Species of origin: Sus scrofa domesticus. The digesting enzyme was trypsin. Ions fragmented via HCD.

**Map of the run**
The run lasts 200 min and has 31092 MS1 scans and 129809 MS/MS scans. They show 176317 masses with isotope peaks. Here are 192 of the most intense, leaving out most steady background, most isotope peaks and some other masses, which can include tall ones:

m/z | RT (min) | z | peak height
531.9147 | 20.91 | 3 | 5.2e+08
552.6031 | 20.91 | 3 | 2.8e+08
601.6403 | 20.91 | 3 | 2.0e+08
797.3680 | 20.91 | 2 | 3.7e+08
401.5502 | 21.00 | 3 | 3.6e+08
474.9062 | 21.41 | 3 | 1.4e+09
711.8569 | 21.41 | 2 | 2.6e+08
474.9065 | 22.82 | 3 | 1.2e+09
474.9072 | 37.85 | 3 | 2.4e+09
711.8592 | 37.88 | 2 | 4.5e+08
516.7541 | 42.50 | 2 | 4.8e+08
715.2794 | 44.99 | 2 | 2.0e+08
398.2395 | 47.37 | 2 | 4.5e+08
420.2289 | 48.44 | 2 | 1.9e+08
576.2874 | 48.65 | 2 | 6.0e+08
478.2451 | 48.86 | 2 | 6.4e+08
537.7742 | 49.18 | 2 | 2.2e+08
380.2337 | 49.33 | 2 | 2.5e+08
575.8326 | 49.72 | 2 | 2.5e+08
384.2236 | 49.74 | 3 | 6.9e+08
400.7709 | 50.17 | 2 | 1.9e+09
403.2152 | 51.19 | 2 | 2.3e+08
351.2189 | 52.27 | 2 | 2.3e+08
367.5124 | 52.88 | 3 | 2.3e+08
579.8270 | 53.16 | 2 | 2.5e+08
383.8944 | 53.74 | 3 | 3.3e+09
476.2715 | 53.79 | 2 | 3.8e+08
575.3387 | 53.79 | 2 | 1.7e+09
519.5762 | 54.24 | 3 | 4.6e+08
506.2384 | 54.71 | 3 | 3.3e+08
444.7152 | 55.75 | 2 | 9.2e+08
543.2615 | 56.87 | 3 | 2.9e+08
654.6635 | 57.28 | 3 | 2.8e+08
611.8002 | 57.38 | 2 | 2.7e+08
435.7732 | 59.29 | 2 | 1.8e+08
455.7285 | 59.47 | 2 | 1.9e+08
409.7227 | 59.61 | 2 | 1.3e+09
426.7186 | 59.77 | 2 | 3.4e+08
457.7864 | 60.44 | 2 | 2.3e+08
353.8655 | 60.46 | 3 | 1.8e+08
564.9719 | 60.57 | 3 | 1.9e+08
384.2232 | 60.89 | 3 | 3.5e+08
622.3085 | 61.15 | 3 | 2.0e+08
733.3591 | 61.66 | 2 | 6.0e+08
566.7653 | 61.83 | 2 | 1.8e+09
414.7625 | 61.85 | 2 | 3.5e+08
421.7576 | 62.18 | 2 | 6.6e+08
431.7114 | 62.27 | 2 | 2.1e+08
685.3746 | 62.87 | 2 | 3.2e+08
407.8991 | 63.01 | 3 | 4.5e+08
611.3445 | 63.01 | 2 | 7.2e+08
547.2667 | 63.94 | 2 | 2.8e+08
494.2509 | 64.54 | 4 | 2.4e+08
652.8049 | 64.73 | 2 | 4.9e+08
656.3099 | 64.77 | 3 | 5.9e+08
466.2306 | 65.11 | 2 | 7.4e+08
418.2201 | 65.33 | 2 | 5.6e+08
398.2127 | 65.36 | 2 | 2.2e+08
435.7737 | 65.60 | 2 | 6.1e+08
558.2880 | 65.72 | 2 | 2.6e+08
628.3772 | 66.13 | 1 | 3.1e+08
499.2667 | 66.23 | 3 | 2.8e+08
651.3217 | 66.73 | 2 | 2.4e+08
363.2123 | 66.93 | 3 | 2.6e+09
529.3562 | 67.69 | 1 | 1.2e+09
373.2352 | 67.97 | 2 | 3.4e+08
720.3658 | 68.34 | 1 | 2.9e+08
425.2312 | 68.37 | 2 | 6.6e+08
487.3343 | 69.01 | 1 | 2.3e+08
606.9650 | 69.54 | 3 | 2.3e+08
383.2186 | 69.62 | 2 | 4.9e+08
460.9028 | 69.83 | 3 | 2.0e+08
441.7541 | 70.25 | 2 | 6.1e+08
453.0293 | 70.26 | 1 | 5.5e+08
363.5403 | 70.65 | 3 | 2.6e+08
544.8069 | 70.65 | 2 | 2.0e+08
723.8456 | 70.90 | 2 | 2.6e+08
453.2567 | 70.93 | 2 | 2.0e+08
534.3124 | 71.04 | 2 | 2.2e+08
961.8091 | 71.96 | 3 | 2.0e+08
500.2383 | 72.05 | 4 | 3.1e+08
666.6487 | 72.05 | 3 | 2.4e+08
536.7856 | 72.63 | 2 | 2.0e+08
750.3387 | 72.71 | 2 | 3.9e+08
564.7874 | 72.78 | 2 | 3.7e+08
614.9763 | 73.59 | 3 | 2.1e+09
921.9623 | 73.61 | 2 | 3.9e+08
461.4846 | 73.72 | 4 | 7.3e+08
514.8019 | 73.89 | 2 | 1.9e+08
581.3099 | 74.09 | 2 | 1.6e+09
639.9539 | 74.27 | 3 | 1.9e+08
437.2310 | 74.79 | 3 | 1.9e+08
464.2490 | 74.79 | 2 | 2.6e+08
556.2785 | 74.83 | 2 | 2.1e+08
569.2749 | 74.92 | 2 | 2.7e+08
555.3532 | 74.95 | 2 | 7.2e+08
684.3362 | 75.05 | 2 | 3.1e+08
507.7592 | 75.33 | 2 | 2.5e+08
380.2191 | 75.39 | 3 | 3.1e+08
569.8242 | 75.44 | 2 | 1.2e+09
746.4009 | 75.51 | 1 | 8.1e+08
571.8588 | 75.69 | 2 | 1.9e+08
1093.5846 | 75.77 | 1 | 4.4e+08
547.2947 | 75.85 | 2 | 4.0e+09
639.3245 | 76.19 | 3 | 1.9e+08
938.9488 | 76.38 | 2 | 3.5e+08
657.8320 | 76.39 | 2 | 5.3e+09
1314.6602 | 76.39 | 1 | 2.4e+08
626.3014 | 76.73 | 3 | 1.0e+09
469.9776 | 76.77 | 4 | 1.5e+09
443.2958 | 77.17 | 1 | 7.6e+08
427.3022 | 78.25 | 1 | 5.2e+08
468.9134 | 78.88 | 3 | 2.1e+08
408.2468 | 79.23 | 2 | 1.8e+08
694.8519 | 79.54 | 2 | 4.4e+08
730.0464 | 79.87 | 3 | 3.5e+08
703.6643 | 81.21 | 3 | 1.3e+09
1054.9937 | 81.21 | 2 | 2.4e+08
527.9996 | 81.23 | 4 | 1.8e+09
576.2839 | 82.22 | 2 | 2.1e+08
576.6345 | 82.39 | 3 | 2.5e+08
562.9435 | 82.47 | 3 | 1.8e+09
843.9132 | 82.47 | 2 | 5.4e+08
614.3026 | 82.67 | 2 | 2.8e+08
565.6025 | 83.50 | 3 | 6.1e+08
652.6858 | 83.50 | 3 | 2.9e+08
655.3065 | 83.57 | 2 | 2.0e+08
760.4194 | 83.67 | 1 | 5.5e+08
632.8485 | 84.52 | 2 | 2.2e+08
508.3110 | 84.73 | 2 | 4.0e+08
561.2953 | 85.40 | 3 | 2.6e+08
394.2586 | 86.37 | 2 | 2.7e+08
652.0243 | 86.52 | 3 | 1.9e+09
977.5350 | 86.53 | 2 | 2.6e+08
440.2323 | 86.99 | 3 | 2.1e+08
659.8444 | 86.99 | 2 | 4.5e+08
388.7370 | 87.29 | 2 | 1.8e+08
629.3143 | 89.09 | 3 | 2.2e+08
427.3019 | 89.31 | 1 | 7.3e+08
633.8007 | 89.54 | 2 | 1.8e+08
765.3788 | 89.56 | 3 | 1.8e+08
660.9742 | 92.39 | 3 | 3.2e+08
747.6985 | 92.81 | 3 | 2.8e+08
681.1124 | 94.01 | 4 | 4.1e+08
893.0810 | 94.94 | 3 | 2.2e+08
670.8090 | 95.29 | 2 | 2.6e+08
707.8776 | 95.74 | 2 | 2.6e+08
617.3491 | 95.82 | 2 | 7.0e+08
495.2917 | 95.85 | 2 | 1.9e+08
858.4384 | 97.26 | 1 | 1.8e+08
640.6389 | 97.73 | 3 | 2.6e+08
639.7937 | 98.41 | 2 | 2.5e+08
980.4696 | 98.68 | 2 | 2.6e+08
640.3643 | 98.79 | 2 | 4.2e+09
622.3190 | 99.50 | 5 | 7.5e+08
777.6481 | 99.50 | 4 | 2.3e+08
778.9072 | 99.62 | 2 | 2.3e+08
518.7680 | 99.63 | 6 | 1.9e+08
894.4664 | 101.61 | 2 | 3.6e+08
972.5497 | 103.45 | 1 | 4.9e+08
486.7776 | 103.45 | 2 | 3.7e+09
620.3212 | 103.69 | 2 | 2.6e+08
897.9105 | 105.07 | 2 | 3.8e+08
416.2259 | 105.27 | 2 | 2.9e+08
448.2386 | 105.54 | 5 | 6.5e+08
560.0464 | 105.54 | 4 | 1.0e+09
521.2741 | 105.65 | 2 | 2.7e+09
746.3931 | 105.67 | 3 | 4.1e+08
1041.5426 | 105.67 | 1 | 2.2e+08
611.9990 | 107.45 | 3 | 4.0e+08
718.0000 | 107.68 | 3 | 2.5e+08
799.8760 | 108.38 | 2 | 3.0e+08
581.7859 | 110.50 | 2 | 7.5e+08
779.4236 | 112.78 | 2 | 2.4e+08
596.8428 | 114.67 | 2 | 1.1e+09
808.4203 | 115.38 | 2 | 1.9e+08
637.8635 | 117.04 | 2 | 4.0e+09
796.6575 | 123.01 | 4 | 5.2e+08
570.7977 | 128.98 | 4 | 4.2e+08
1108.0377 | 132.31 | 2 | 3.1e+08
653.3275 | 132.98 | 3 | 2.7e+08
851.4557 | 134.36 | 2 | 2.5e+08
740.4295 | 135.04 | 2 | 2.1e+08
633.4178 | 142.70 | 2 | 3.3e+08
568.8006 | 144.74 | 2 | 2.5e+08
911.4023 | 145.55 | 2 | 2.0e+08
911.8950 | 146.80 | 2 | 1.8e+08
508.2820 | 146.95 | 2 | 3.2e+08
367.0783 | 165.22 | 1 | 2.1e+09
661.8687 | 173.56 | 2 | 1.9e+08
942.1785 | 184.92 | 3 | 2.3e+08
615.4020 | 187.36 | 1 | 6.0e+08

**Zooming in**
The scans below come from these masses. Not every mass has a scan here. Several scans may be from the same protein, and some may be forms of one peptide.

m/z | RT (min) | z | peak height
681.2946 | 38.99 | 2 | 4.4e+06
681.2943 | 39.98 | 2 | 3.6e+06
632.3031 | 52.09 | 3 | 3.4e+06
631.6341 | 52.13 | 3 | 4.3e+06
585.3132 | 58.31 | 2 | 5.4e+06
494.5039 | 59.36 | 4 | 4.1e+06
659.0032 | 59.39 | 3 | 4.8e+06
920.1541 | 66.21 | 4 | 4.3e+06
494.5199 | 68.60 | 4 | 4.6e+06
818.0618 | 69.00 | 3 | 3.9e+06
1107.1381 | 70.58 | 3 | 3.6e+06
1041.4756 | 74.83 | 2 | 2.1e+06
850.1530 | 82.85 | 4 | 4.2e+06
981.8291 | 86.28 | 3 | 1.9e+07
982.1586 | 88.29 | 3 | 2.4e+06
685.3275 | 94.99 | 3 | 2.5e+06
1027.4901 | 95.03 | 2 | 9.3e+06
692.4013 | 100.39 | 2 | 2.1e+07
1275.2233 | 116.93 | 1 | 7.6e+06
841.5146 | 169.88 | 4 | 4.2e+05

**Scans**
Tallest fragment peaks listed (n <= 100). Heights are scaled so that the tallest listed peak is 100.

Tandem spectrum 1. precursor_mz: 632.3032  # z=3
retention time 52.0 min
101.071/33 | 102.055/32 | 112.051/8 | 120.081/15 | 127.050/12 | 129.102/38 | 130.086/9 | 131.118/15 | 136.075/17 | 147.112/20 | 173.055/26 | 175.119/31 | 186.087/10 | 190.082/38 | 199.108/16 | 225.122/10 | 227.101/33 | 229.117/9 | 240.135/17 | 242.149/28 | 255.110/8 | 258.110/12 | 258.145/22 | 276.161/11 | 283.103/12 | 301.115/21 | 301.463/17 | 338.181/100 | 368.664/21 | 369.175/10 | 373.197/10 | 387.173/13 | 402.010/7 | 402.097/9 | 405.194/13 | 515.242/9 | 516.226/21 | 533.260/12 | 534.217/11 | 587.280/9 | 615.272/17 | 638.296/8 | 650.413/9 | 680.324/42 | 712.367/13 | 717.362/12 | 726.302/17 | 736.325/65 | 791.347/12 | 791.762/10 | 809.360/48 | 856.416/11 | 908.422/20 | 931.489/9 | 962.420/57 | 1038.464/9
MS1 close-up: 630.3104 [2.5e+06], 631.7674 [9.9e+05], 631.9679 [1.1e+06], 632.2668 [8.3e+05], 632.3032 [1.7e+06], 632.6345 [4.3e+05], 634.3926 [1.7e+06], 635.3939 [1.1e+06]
Peak labels:
mz,ion
101.071,imm(Q)
102.055,imm(E)
120.081,imm(F)
129.102,y1-H2O
130.086,y1-NH3
147.112,y1
225.122,b2-NH3
242.149,b2
258.145,y2-H2O
276.161,y2
301.115,internal DGQ
405.194,y3
515.242,y4-H2O
516.226,y4-NH3
533.260,y4
534.217,internal EFQE
680.324,y5
736.325,b13-NH3++
791.347,y6-H2O
809.360,y6
856.416,b8
908.422,y7
Sequence: LQEKGDGQEVEFQEEK via the M+2 peak 99%
Source protein: A-kinase anchoring protein 12 (AKAP12, A0A8D1J5A3)

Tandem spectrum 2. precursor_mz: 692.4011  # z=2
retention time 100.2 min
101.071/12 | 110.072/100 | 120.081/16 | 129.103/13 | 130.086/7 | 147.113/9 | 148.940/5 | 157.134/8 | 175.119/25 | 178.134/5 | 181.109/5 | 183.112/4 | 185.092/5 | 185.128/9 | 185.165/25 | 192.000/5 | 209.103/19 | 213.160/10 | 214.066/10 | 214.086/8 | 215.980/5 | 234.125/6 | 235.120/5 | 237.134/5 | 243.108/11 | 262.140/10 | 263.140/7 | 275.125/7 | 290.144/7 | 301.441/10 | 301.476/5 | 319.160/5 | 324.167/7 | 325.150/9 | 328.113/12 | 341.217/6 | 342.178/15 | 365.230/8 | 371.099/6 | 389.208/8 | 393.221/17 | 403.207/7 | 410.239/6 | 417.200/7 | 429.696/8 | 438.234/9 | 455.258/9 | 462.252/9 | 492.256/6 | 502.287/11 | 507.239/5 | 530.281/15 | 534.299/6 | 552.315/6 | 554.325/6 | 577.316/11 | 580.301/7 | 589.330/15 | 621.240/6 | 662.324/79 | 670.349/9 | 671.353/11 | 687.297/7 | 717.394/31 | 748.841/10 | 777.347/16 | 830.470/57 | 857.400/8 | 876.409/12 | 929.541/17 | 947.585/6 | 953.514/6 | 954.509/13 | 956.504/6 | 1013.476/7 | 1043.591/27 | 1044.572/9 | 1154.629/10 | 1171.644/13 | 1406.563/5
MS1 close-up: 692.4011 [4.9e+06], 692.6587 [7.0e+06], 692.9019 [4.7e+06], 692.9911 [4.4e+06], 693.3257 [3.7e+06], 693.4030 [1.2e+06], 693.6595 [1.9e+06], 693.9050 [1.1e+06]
Peak labels:
mz,ion
101.071,imm(Q)
175.119,y1
185.165,a2
213.160,b2
290.144,y2
341.217,b3
342.178,internal VQN
389.208,y3
438.234,b4-NH3
455.258,b4
554.325,b5
577.316,y10-H2O++
589.330,y5
717.394,y6
830.470,y7
929.541,y8
1043.591,y9
1154.629,y10-NH3
1171.644,y10
Sequence: LVQNVIQTVVDR 99%
Source protein: A-kinase anchoring protein 12 (AKAP12, A0A8D1J5A3)

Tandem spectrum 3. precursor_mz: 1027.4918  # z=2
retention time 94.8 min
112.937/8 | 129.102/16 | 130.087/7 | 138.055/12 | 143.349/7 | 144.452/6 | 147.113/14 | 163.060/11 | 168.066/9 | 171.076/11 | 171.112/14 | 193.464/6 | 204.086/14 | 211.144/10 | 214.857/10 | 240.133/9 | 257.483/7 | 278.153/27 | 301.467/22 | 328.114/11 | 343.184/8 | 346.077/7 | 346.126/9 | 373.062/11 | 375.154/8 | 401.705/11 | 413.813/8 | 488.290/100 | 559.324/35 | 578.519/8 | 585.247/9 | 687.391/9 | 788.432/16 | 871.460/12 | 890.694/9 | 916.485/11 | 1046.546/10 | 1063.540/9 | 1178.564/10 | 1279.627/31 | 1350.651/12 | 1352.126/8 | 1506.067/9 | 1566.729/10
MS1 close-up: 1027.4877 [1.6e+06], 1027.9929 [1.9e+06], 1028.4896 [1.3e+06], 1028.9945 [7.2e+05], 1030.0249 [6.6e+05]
Peak labels:
mz,ion
129.102,y1-H2O
130.087,y1-NH3
147.113,y1
171.112,b2
211.144,internal PL
240.133,b3-H2O
278.153,y2
488.290,y4
559.324,y5
585.247,b6-H2O
687.391,y6
788.432,y7
916.485,y8
1046.546,y9-NH3
1063.540,y9
1178.564,y10
1279.627,y11
1350.651,y12
1566.729,y14
Sequence: LGSTEDTATDFQTQAPLMK 99%
Source protein: A-kinase anchoring protein 12 (AKAP12, A0A8D1J5A3)

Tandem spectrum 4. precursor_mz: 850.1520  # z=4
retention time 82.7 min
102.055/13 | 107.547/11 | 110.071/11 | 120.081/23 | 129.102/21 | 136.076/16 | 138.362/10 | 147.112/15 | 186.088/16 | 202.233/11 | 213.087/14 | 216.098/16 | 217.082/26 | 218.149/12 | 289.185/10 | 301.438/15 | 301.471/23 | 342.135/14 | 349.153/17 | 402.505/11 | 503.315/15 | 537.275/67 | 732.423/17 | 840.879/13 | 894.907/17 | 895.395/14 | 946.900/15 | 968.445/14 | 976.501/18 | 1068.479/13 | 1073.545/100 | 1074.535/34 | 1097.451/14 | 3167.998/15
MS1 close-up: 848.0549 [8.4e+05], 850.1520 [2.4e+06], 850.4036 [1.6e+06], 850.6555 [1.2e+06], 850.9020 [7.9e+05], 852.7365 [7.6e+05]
Peak labels:
mz,ion
102.055,imm(E)
120.081,imm(F)
129.102,y1-H2O
147.112,y1
186.088,internal GQ
213.087,internal PD
216.098,internal SQ
217.082,b2
218.149,y2
289.185,y3
503.315,y5
537.275,y10++
732.423,y7
894.907,b16++
968.445,b17++
976.501,y9
1068.479,b19++
1073.545,y10
Sequence: TDSQEAGQKIEKEESQFEASTPDETQTIAAK via the M+1 peak 90%
Source protein: A-kinase anchoring protein 12 (AKAP12, A0A8D1J5A3)

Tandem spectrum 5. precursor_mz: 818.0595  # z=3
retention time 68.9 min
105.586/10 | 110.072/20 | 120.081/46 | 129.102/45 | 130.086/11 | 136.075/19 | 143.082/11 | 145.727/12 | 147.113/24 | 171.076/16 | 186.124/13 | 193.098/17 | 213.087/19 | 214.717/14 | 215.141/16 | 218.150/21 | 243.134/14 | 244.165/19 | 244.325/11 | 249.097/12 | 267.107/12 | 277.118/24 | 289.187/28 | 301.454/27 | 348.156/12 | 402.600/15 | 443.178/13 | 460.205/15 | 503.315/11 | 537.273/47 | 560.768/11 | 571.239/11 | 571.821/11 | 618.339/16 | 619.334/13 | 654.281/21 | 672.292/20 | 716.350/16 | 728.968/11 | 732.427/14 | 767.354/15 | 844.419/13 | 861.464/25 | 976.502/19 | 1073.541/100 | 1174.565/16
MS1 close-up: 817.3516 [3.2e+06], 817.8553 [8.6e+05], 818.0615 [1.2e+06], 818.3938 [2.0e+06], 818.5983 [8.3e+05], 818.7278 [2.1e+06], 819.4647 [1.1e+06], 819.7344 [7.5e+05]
Peak labels:
mz,ion
120.081,imm(F)
129.102,y1-H2O
130.086,y1-NH3
143.082,internal AA
147.113,y1
213.087,internal PD
215.141,a2
218.150,y2
243.134,b2
277.118,internal FE
289.187,y3
348.156,internal FEA
443.178,internal TPDE
460.205,internal ETQT
503.315,y5
537.273,y10++
560.768,b9++
571.239,internal PDETQ
716.350,b6
732.427,y7
844.419,b7
861.464,y8
976.502,y9
1073.541,y10
Sequence: IEKEESQFEASTPDETQTIAAK 99%
Source protein: A-kinase anchoring protein 12 (AKAP12, A0A8D1J5A3)

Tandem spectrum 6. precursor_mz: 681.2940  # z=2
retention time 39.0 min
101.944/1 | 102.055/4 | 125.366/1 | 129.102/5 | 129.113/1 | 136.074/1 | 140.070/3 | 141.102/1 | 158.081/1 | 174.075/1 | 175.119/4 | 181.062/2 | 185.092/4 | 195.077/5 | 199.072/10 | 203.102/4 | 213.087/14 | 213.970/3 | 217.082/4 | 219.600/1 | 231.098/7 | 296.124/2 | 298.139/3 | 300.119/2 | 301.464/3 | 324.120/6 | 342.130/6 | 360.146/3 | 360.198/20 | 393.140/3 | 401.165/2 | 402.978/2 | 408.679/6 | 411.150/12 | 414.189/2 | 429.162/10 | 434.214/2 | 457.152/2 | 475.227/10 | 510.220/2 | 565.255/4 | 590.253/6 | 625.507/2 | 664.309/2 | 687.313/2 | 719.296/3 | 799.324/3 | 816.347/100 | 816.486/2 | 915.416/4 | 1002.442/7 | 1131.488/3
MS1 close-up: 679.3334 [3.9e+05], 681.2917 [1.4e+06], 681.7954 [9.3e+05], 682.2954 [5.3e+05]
Peak labels:
mz,ion
102.055,a1
129.113,imm(R)
175.119,y1
199.072,internal ES-H2O
203.102,a2
213.087,b2-H2O
217.082,internal ES
231.098,b2
342.130,b3-H2O
360.198,y4
408.679,y8++
429.162,b4-H2O
475.227,y5
590.253,y6
719.296,y7
799.324,y8-NH3
816.347,y8
915.416,y9
1002.442,y10
1131.488,y11
Sequence: ETESVPEDDGGAR 99%
Source protein: A-kinase anchoring protein 12 (AKAP12, A0A8D1J5A3)

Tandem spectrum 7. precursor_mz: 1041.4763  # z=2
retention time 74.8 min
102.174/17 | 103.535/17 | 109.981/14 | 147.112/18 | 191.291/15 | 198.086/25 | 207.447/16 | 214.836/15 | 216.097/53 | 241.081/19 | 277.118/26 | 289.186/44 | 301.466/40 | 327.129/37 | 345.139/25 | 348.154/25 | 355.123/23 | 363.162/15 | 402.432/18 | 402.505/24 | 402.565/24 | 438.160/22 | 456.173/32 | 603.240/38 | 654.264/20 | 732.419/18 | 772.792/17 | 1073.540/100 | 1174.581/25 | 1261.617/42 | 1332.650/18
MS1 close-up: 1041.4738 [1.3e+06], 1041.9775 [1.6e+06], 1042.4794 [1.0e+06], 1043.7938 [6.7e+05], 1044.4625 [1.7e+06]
Against scan 5, the neutral mass is about 370.22 Da lighter. The peaks in common include scan 5's y1, y3, y7 and y10.
Peak labels:
mz,ion
147.112,y1
198.086,internal SQ-H2O
216.097,internal SQ
241.081,b2-H2O
277.118,internal FE
289.186,y3
327.129,internal ESQ-H2O
345.139,internal ESQ
348.154,internal FEA
363.162,internal SQF
456.173,b4-H2O
603.240,b5-H2O
732.419,y7
1073.540,y10
1174.581,y11
1261.617,y12
1332.650,y13
Sequence: EESQFEASTPDETQTIAAK 90%
Source protein: A-kinase anchoring protein 12 (AKAP12, A0A8D1J5A3)

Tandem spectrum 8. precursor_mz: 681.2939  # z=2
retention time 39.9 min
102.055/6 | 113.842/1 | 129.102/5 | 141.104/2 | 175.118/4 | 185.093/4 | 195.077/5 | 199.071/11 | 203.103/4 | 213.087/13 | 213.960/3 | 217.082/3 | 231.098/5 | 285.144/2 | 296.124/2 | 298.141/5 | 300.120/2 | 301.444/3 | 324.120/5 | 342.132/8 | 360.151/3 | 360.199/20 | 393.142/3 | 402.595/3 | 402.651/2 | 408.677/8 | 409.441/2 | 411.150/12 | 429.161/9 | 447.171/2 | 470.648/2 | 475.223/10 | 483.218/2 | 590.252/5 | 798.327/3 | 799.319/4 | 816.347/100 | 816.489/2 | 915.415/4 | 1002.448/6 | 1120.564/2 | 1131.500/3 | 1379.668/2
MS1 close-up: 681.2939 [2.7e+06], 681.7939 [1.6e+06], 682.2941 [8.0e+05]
Same precursor as scan 6. Shared peaks include that scan's y4, y5, y6, y8, y8++, y9, y10 and y11.
Peak labels:
mz,ion
102.055,a1
175.118,y1
199.071,internal ES-H2O
203.103,a2
213.087,b2-H2O
217.082,internal ES
231.098,b2
342.132,b3-H2O
360.151,y7++
360.199,y4
408.677,y8++
429.161,b4-H2O
447.171,b4
475.223,y5
590.252,y6
799.319,y8-NH3
816.347,y8
915.415,y9
1002.448,y10
1131.500,y11
Sequence: ETESVPEDDGGAR 99%
Source protein: A-kinase anchoring protein 12 (AKAP12, A0A8D1J5A3)

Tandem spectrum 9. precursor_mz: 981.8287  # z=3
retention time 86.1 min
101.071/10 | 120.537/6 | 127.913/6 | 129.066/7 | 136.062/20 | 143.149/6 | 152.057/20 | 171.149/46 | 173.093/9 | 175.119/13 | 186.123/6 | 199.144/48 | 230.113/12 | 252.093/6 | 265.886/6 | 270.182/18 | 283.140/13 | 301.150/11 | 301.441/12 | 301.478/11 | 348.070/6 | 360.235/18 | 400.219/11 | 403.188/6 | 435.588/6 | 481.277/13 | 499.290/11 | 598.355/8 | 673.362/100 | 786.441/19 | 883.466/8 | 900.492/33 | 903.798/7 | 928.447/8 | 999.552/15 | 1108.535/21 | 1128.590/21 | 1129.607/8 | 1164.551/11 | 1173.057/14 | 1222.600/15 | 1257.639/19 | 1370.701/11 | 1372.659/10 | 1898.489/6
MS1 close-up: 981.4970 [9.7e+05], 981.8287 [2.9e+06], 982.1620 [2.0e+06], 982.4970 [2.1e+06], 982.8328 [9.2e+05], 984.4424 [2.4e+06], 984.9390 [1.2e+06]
Peak labels:
mz,ion
101.071,imm(Q)
171.149,a2
173.093,internal AT
175.119,y1
186.123,internal GK
199.144,b2
230.113,internal TQ
270.182,b3
283.140,internal ATQ-H2O
301.150,internal ATQ
360.235,y3
400.219,internal VATQ
481.277,b5-H2O
499.290,b5
598.355,b6
673.362,y6
786.441,y7
883.466,b9-H2O
900.492,y8
928.447,y16++
999.552,y9
1108.535,y20++
1128.590,y10
1164.551,y21-NH3++
1173.057,y21++
1222.600,y22++
1257.639,y11
1370.701,y12
1372.659,y25++
Sequence: VVATQVESSSVNDQQLEEVNLPSEGKR via the M+1 peak 99%
Source protein: A-kinase anchoring protein 12 (AKAP12, A0A8D1J5A3)

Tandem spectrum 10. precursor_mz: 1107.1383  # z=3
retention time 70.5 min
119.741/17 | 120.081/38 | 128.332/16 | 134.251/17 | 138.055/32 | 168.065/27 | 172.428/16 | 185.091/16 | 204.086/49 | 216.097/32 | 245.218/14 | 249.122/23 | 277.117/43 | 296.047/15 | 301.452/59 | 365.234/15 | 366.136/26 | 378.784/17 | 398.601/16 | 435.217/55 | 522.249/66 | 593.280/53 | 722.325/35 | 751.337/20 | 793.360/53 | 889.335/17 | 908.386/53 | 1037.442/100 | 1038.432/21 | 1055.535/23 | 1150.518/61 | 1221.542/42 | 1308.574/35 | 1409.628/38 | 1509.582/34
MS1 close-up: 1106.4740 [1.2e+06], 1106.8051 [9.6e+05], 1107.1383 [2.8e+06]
Peak labels:
mz,ion
120.081,imm(F)
185.091,internal PS
216.097,internal SQ
249.122,a2
277.117,b2
435.217,y5
522.249,y6
593.280,y7
722.325,y8
793.360,y9
908.386,y10
1037.442,y11
1150.518,y12
1221.542,y13
1308.574,y14
1409.628,y15
1509.582,b14
Sequence: FESQEGEKGDATDDPSSQTSALEDAEASGGSSK via the M+2 peak 85%
Source protein: A-kinase anchoring protein 12 (AKAP12, A0A8D1J5A3)

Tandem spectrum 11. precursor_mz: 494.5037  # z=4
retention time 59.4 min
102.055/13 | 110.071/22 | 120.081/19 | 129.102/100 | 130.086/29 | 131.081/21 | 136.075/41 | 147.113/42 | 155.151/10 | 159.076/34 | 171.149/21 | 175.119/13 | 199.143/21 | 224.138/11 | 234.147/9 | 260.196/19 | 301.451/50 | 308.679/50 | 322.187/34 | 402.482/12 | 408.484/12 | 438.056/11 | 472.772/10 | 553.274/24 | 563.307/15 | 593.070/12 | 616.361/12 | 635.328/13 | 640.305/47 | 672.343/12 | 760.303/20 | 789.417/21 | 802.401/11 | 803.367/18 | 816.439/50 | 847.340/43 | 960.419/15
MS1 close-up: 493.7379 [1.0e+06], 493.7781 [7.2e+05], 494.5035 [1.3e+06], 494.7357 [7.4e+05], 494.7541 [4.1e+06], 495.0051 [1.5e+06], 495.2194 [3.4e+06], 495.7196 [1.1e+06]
Peak labels:
mz,ion
102.055,imm(E)
129.102,y1-H2O
130.086,y1-NH3
131.081,a2
147.113,y1
159.076,b2
260.196,y2
472.772,y8++
563.307,y14+++
616.361,y5
635.328,y16+++
803.367,b7
816.439,y7
Sequence: ASETREEDLKAENEILK 99%
Source protein: A-kinase anchoring protein 12 (AKAP12, A0A8D1J5A3)

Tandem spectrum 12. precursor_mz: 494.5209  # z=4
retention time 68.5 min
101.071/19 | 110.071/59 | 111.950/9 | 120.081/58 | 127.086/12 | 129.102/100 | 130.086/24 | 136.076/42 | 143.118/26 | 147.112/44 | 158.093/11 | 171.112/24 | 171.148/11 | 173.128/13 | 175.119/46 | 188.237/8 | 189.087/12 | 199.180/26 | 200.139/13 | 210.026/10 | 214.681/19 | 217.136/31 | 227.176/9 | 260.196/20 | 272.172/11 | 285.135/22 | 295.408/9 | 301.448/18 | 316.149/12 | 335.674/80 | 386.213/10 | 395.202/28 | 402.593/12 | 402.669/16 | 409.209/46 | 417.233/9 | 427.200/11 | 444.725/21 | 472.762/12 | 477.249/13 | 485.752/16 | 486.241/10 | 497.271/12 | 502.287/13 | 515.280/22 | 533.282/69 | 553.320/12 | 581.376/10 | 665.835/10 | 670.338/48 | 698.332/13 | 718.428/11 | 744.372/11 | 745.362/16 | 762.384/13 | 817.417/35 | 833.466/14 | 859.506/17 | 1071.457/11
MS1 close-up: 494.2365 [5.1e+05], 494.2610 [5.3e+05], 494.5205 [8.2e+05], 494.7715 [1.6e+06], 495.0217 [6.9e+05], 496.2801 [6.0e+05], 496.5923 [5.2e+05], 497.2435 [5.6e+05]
Peak labels:
mz,ion
101.071,imm(Q)
110.071,imm(H)
129.102,y1-H2O
130.086,y1-NH3
147.112,y1
200.139,b2
260.196,y2
417.233,y7++
497.271,b5-H2O
502.287,y9++
515.280,b5
581.376,y5
665.835,y12-NH3++
718.428,y6
833.466,y7
Sequence: AKLDSLQDTGIDHHALLK 90%
Source protein: EF-hand domain-containing protein (NUCB2, F1S9A4)

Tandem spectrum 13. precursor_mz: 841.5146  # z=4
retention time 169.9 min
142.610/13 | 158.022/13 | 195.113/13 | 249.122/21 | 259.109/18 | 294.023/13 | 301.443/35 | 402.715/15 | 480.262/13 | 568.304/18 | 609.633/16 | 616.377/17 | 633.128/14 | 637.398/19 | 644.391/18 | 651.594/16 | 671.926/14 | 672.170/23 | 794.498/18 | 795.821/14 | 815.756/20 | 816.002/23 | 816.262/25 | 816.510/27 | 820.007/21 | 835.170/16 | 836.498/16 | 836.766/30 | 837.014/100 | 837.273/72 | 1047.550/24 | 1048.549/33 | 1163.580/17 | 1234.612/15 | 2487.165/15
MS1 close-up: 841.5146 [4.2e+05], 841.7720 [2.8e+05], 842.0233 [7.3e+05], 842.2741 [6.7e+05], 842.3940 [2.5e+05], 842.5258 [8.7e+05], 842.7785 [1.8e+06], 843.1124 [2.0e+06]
Peak labels: nothing assigned
Sequence: no peptide assigned

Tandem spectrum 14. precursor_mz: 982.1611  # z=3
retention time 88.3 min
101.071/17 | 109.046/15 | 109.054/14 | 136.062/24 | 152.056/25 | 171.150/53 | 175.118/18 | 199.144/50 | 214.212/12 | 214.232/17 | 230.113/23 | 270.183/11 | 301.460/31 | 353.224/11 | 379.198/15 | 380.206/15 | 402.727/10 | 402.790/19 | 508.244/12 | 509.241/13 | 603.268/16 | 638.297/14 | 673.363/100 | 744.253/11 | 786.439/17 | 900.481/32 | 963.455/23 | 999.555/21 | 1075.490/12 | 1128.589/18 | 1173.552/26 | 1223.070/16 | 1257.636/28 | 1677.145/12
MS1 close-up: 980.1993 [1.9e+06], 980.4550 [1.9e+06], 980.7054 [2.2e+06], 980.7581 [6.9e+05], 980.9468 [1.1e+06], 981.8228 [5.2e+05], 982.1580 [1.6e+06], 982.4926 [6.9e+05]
Peak labels:
mz,ion
101.071,imm(Q)
171.150,a2
175.118,y1
199.144,b2
230.113,internal TQ
270.183,b3
353.224,b4-H2O
673.363,y6
786.439,y7
900.481,y8
999.555,y9
1128.589,y10
1173.552,y21++
1223.070,y22++
1257.636,y11
Sequence: VVATQVESSSVN(deam)DQQLEEVNLPSEGKR via the M+1 peak 50%; else VVATQVESSSVNDQ(deam)QLEEVNLPSEGKR via the M+1 peak 15%; else VVATQVESSSVNDQQ(deam)LEEVNLPSEGKR via the M+1 peak 10%; else VVATQVESSSVNDQQLEEVNLPSEGKR via the M+2 peak 10%
Either deamidation, or the instrument picked a heavier isotope.
Source protein: A-kinase anchoring protein 12 (AKAP12, A0A8D1J5A3)

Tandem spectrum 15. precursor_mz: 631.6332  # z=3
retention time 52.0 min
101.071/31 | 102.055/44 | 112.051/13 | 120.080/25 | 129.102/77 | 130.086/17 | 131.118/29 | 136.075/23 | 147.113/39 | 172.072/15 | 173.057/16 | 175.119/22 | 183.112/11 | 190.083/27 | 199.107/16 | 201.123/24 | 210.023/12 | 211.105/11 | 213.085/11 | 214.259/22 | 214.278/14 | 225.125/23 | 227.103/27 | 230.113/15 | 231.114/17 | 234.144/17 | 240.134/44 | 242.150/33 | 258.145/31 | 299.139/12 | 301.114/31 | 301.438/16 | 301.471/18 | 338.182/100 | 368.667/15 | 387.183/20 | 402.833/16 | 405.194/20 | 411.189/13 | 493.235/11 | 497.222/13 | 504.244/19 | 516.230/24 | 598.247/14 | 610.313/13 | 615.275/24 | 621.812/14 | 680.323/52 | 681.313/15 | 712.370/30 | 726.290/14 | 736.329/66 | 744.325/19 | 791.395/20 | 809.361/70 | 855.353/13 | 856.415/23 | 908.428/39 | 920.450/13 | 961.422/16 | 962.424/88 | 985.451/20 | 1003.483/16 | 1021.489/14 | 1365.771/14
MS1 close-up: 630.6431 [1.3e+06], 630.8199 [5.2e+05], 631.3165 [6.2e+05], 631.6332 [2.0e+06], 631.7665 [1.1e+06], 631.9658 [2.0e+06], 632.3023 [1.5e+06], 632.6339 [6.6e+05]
Peak labels:
mz,ion
101.071,imm(Q)
102.055,imm(E)
120.080,imm(F)
129.102,y1-H2O
130.086,y1-NH3
147.113,y1
225.125,b2-NH3
242.150,b2
258.145,y2-H2O
301.114,internal DGQ
387.183,y3-H2O
405.194,y3
493.235,b9++
504.244,internal VEFQ
516.230,y4-NH3
680.323,y5
736.329,b13-NH3++
809.361,y6
856.415,b8
908.428,y7
985.451,b9
Sequence: LQEKGDGQEVEFQEEK 90%
Source protein: A-kinase anchoring protein 12 (AKAP12, A0A8D1J5A3)

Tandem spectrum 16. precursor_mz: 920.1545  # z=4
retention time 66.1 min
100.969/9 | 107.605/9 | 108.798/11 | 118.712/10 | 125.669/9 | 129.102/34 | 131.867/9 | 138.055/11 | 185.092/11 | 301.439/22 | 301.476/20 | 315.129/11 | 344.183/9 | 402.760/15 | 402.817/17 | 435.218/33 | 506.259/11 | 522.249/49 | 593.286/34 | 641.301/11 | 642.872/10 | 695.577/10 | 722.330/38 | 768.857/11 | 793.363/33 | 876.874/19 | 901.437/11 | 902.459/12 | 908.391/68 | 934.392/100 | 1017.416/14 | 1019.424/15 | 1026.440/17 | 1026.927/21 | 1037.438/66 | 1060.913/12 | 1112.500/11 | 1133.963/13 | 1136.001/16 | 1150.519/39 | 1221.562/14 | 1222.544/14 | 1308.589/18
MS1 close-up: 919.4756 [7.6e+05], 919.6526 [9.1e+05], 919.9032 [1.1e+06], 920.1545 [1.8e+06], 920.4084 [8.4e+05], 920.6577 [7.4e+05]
Peak labels:
mz,ion
129.102,y1-H2O
185.092,internal PS
315.129,internal QEG
435.218,y5
506.259,b4
522.249,y6
593.286,y7
722.330,b6
793.363,y9
876.874,b16++
908.391,y10
934.392,b17++
1017.416,b19-H2O++
1019.424,b9-NH3
1026.440,b19++
1037.438,y11
1133.963,b21++
1150.519,y12
1221.562,y13
1308.589,y14
Sequence: TEKFESQEGEKGDATDDPSSQTSALEDAEASGGSSK via the M+2 peak 90%
Source protein: A-kinase anchoring protein 12 (AKAP12, A0A8D1J5A3)

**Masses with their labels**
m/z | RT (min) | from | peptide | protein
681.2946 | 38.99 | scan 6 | ETESVPEDDGGAR | AKAP12
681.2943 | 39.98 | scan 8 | ETESVPEDDGGAR | AKAP12
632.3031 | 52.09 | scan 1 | LQEKGDGQEVEFQEEK via the M+2 peak | AKAP12
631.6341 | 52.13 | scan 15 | LQEKGDGQEVEFQEEK | AKAP12
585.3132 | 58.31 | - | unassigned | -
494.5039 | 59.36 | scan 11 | ASETREEDLKAENEILK | AKAP12
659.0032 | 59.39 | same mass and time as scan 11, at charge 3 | ASETREEDLKAENEILK | AKAP12
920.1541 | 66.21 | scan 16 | TEKFESQEGEKGDATDDPSSQTSALEDAEASGGSSK via the M+2 peak | AKAP12
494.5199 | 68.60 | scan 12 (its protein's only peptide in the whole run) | AKLDSLQDTGIDHHALLK | NUCB2 (rests on one peptide)
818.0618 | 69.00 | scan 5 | IEKEESQFEASTPDETQTIAAK | AKAP12
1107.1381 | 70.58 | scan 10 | FESQEGEKGDATDDPSSQTSALEDAEASGGSSK via the M+2 peak | AKAP12
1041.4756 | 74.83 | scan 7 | EESQFEASTPDETQTIAAK | AKAP12
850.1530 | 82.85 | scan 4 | TDSQEAGQKIEKEESQFEASTPDETQTIAAK via the M+1 peak | AKAP12
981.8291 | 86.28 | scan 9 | VVATQVESSSVNDQQLEEVNLPSEGKR via the M+1 peak | AKAP12
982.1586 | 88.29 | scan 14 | VVATQVESSSVN(deam)DQQLEEVNLPSEGKR via the M+1 peak (uncertain) | AKAP12
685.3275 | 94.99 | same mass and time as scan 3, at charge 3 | LGSTEDTATDFQTQAPLMK | AKAP12
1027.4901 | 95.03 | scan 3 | LGSTEDTATDFQTQAPLMK | AKAP12
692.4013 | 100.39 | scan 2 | LVQNVIQTVVDR | AKAP12
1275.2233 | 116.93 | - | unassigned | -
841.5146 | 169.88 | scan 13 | unassigned | -

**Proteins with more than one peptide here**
- Scans 1, 2, 3, 4, 5, 6, 7, 8, 9, 10, 11, 14, 15 and 16: 11 peptides of A-kinase anchoring protein 12 (AKAP12, A0A8D1J5A3). These scans cover residues 1490-1506, 1514-1575, 1601-1640, 1645-1680 and 1690-1705 of its 1737 residues.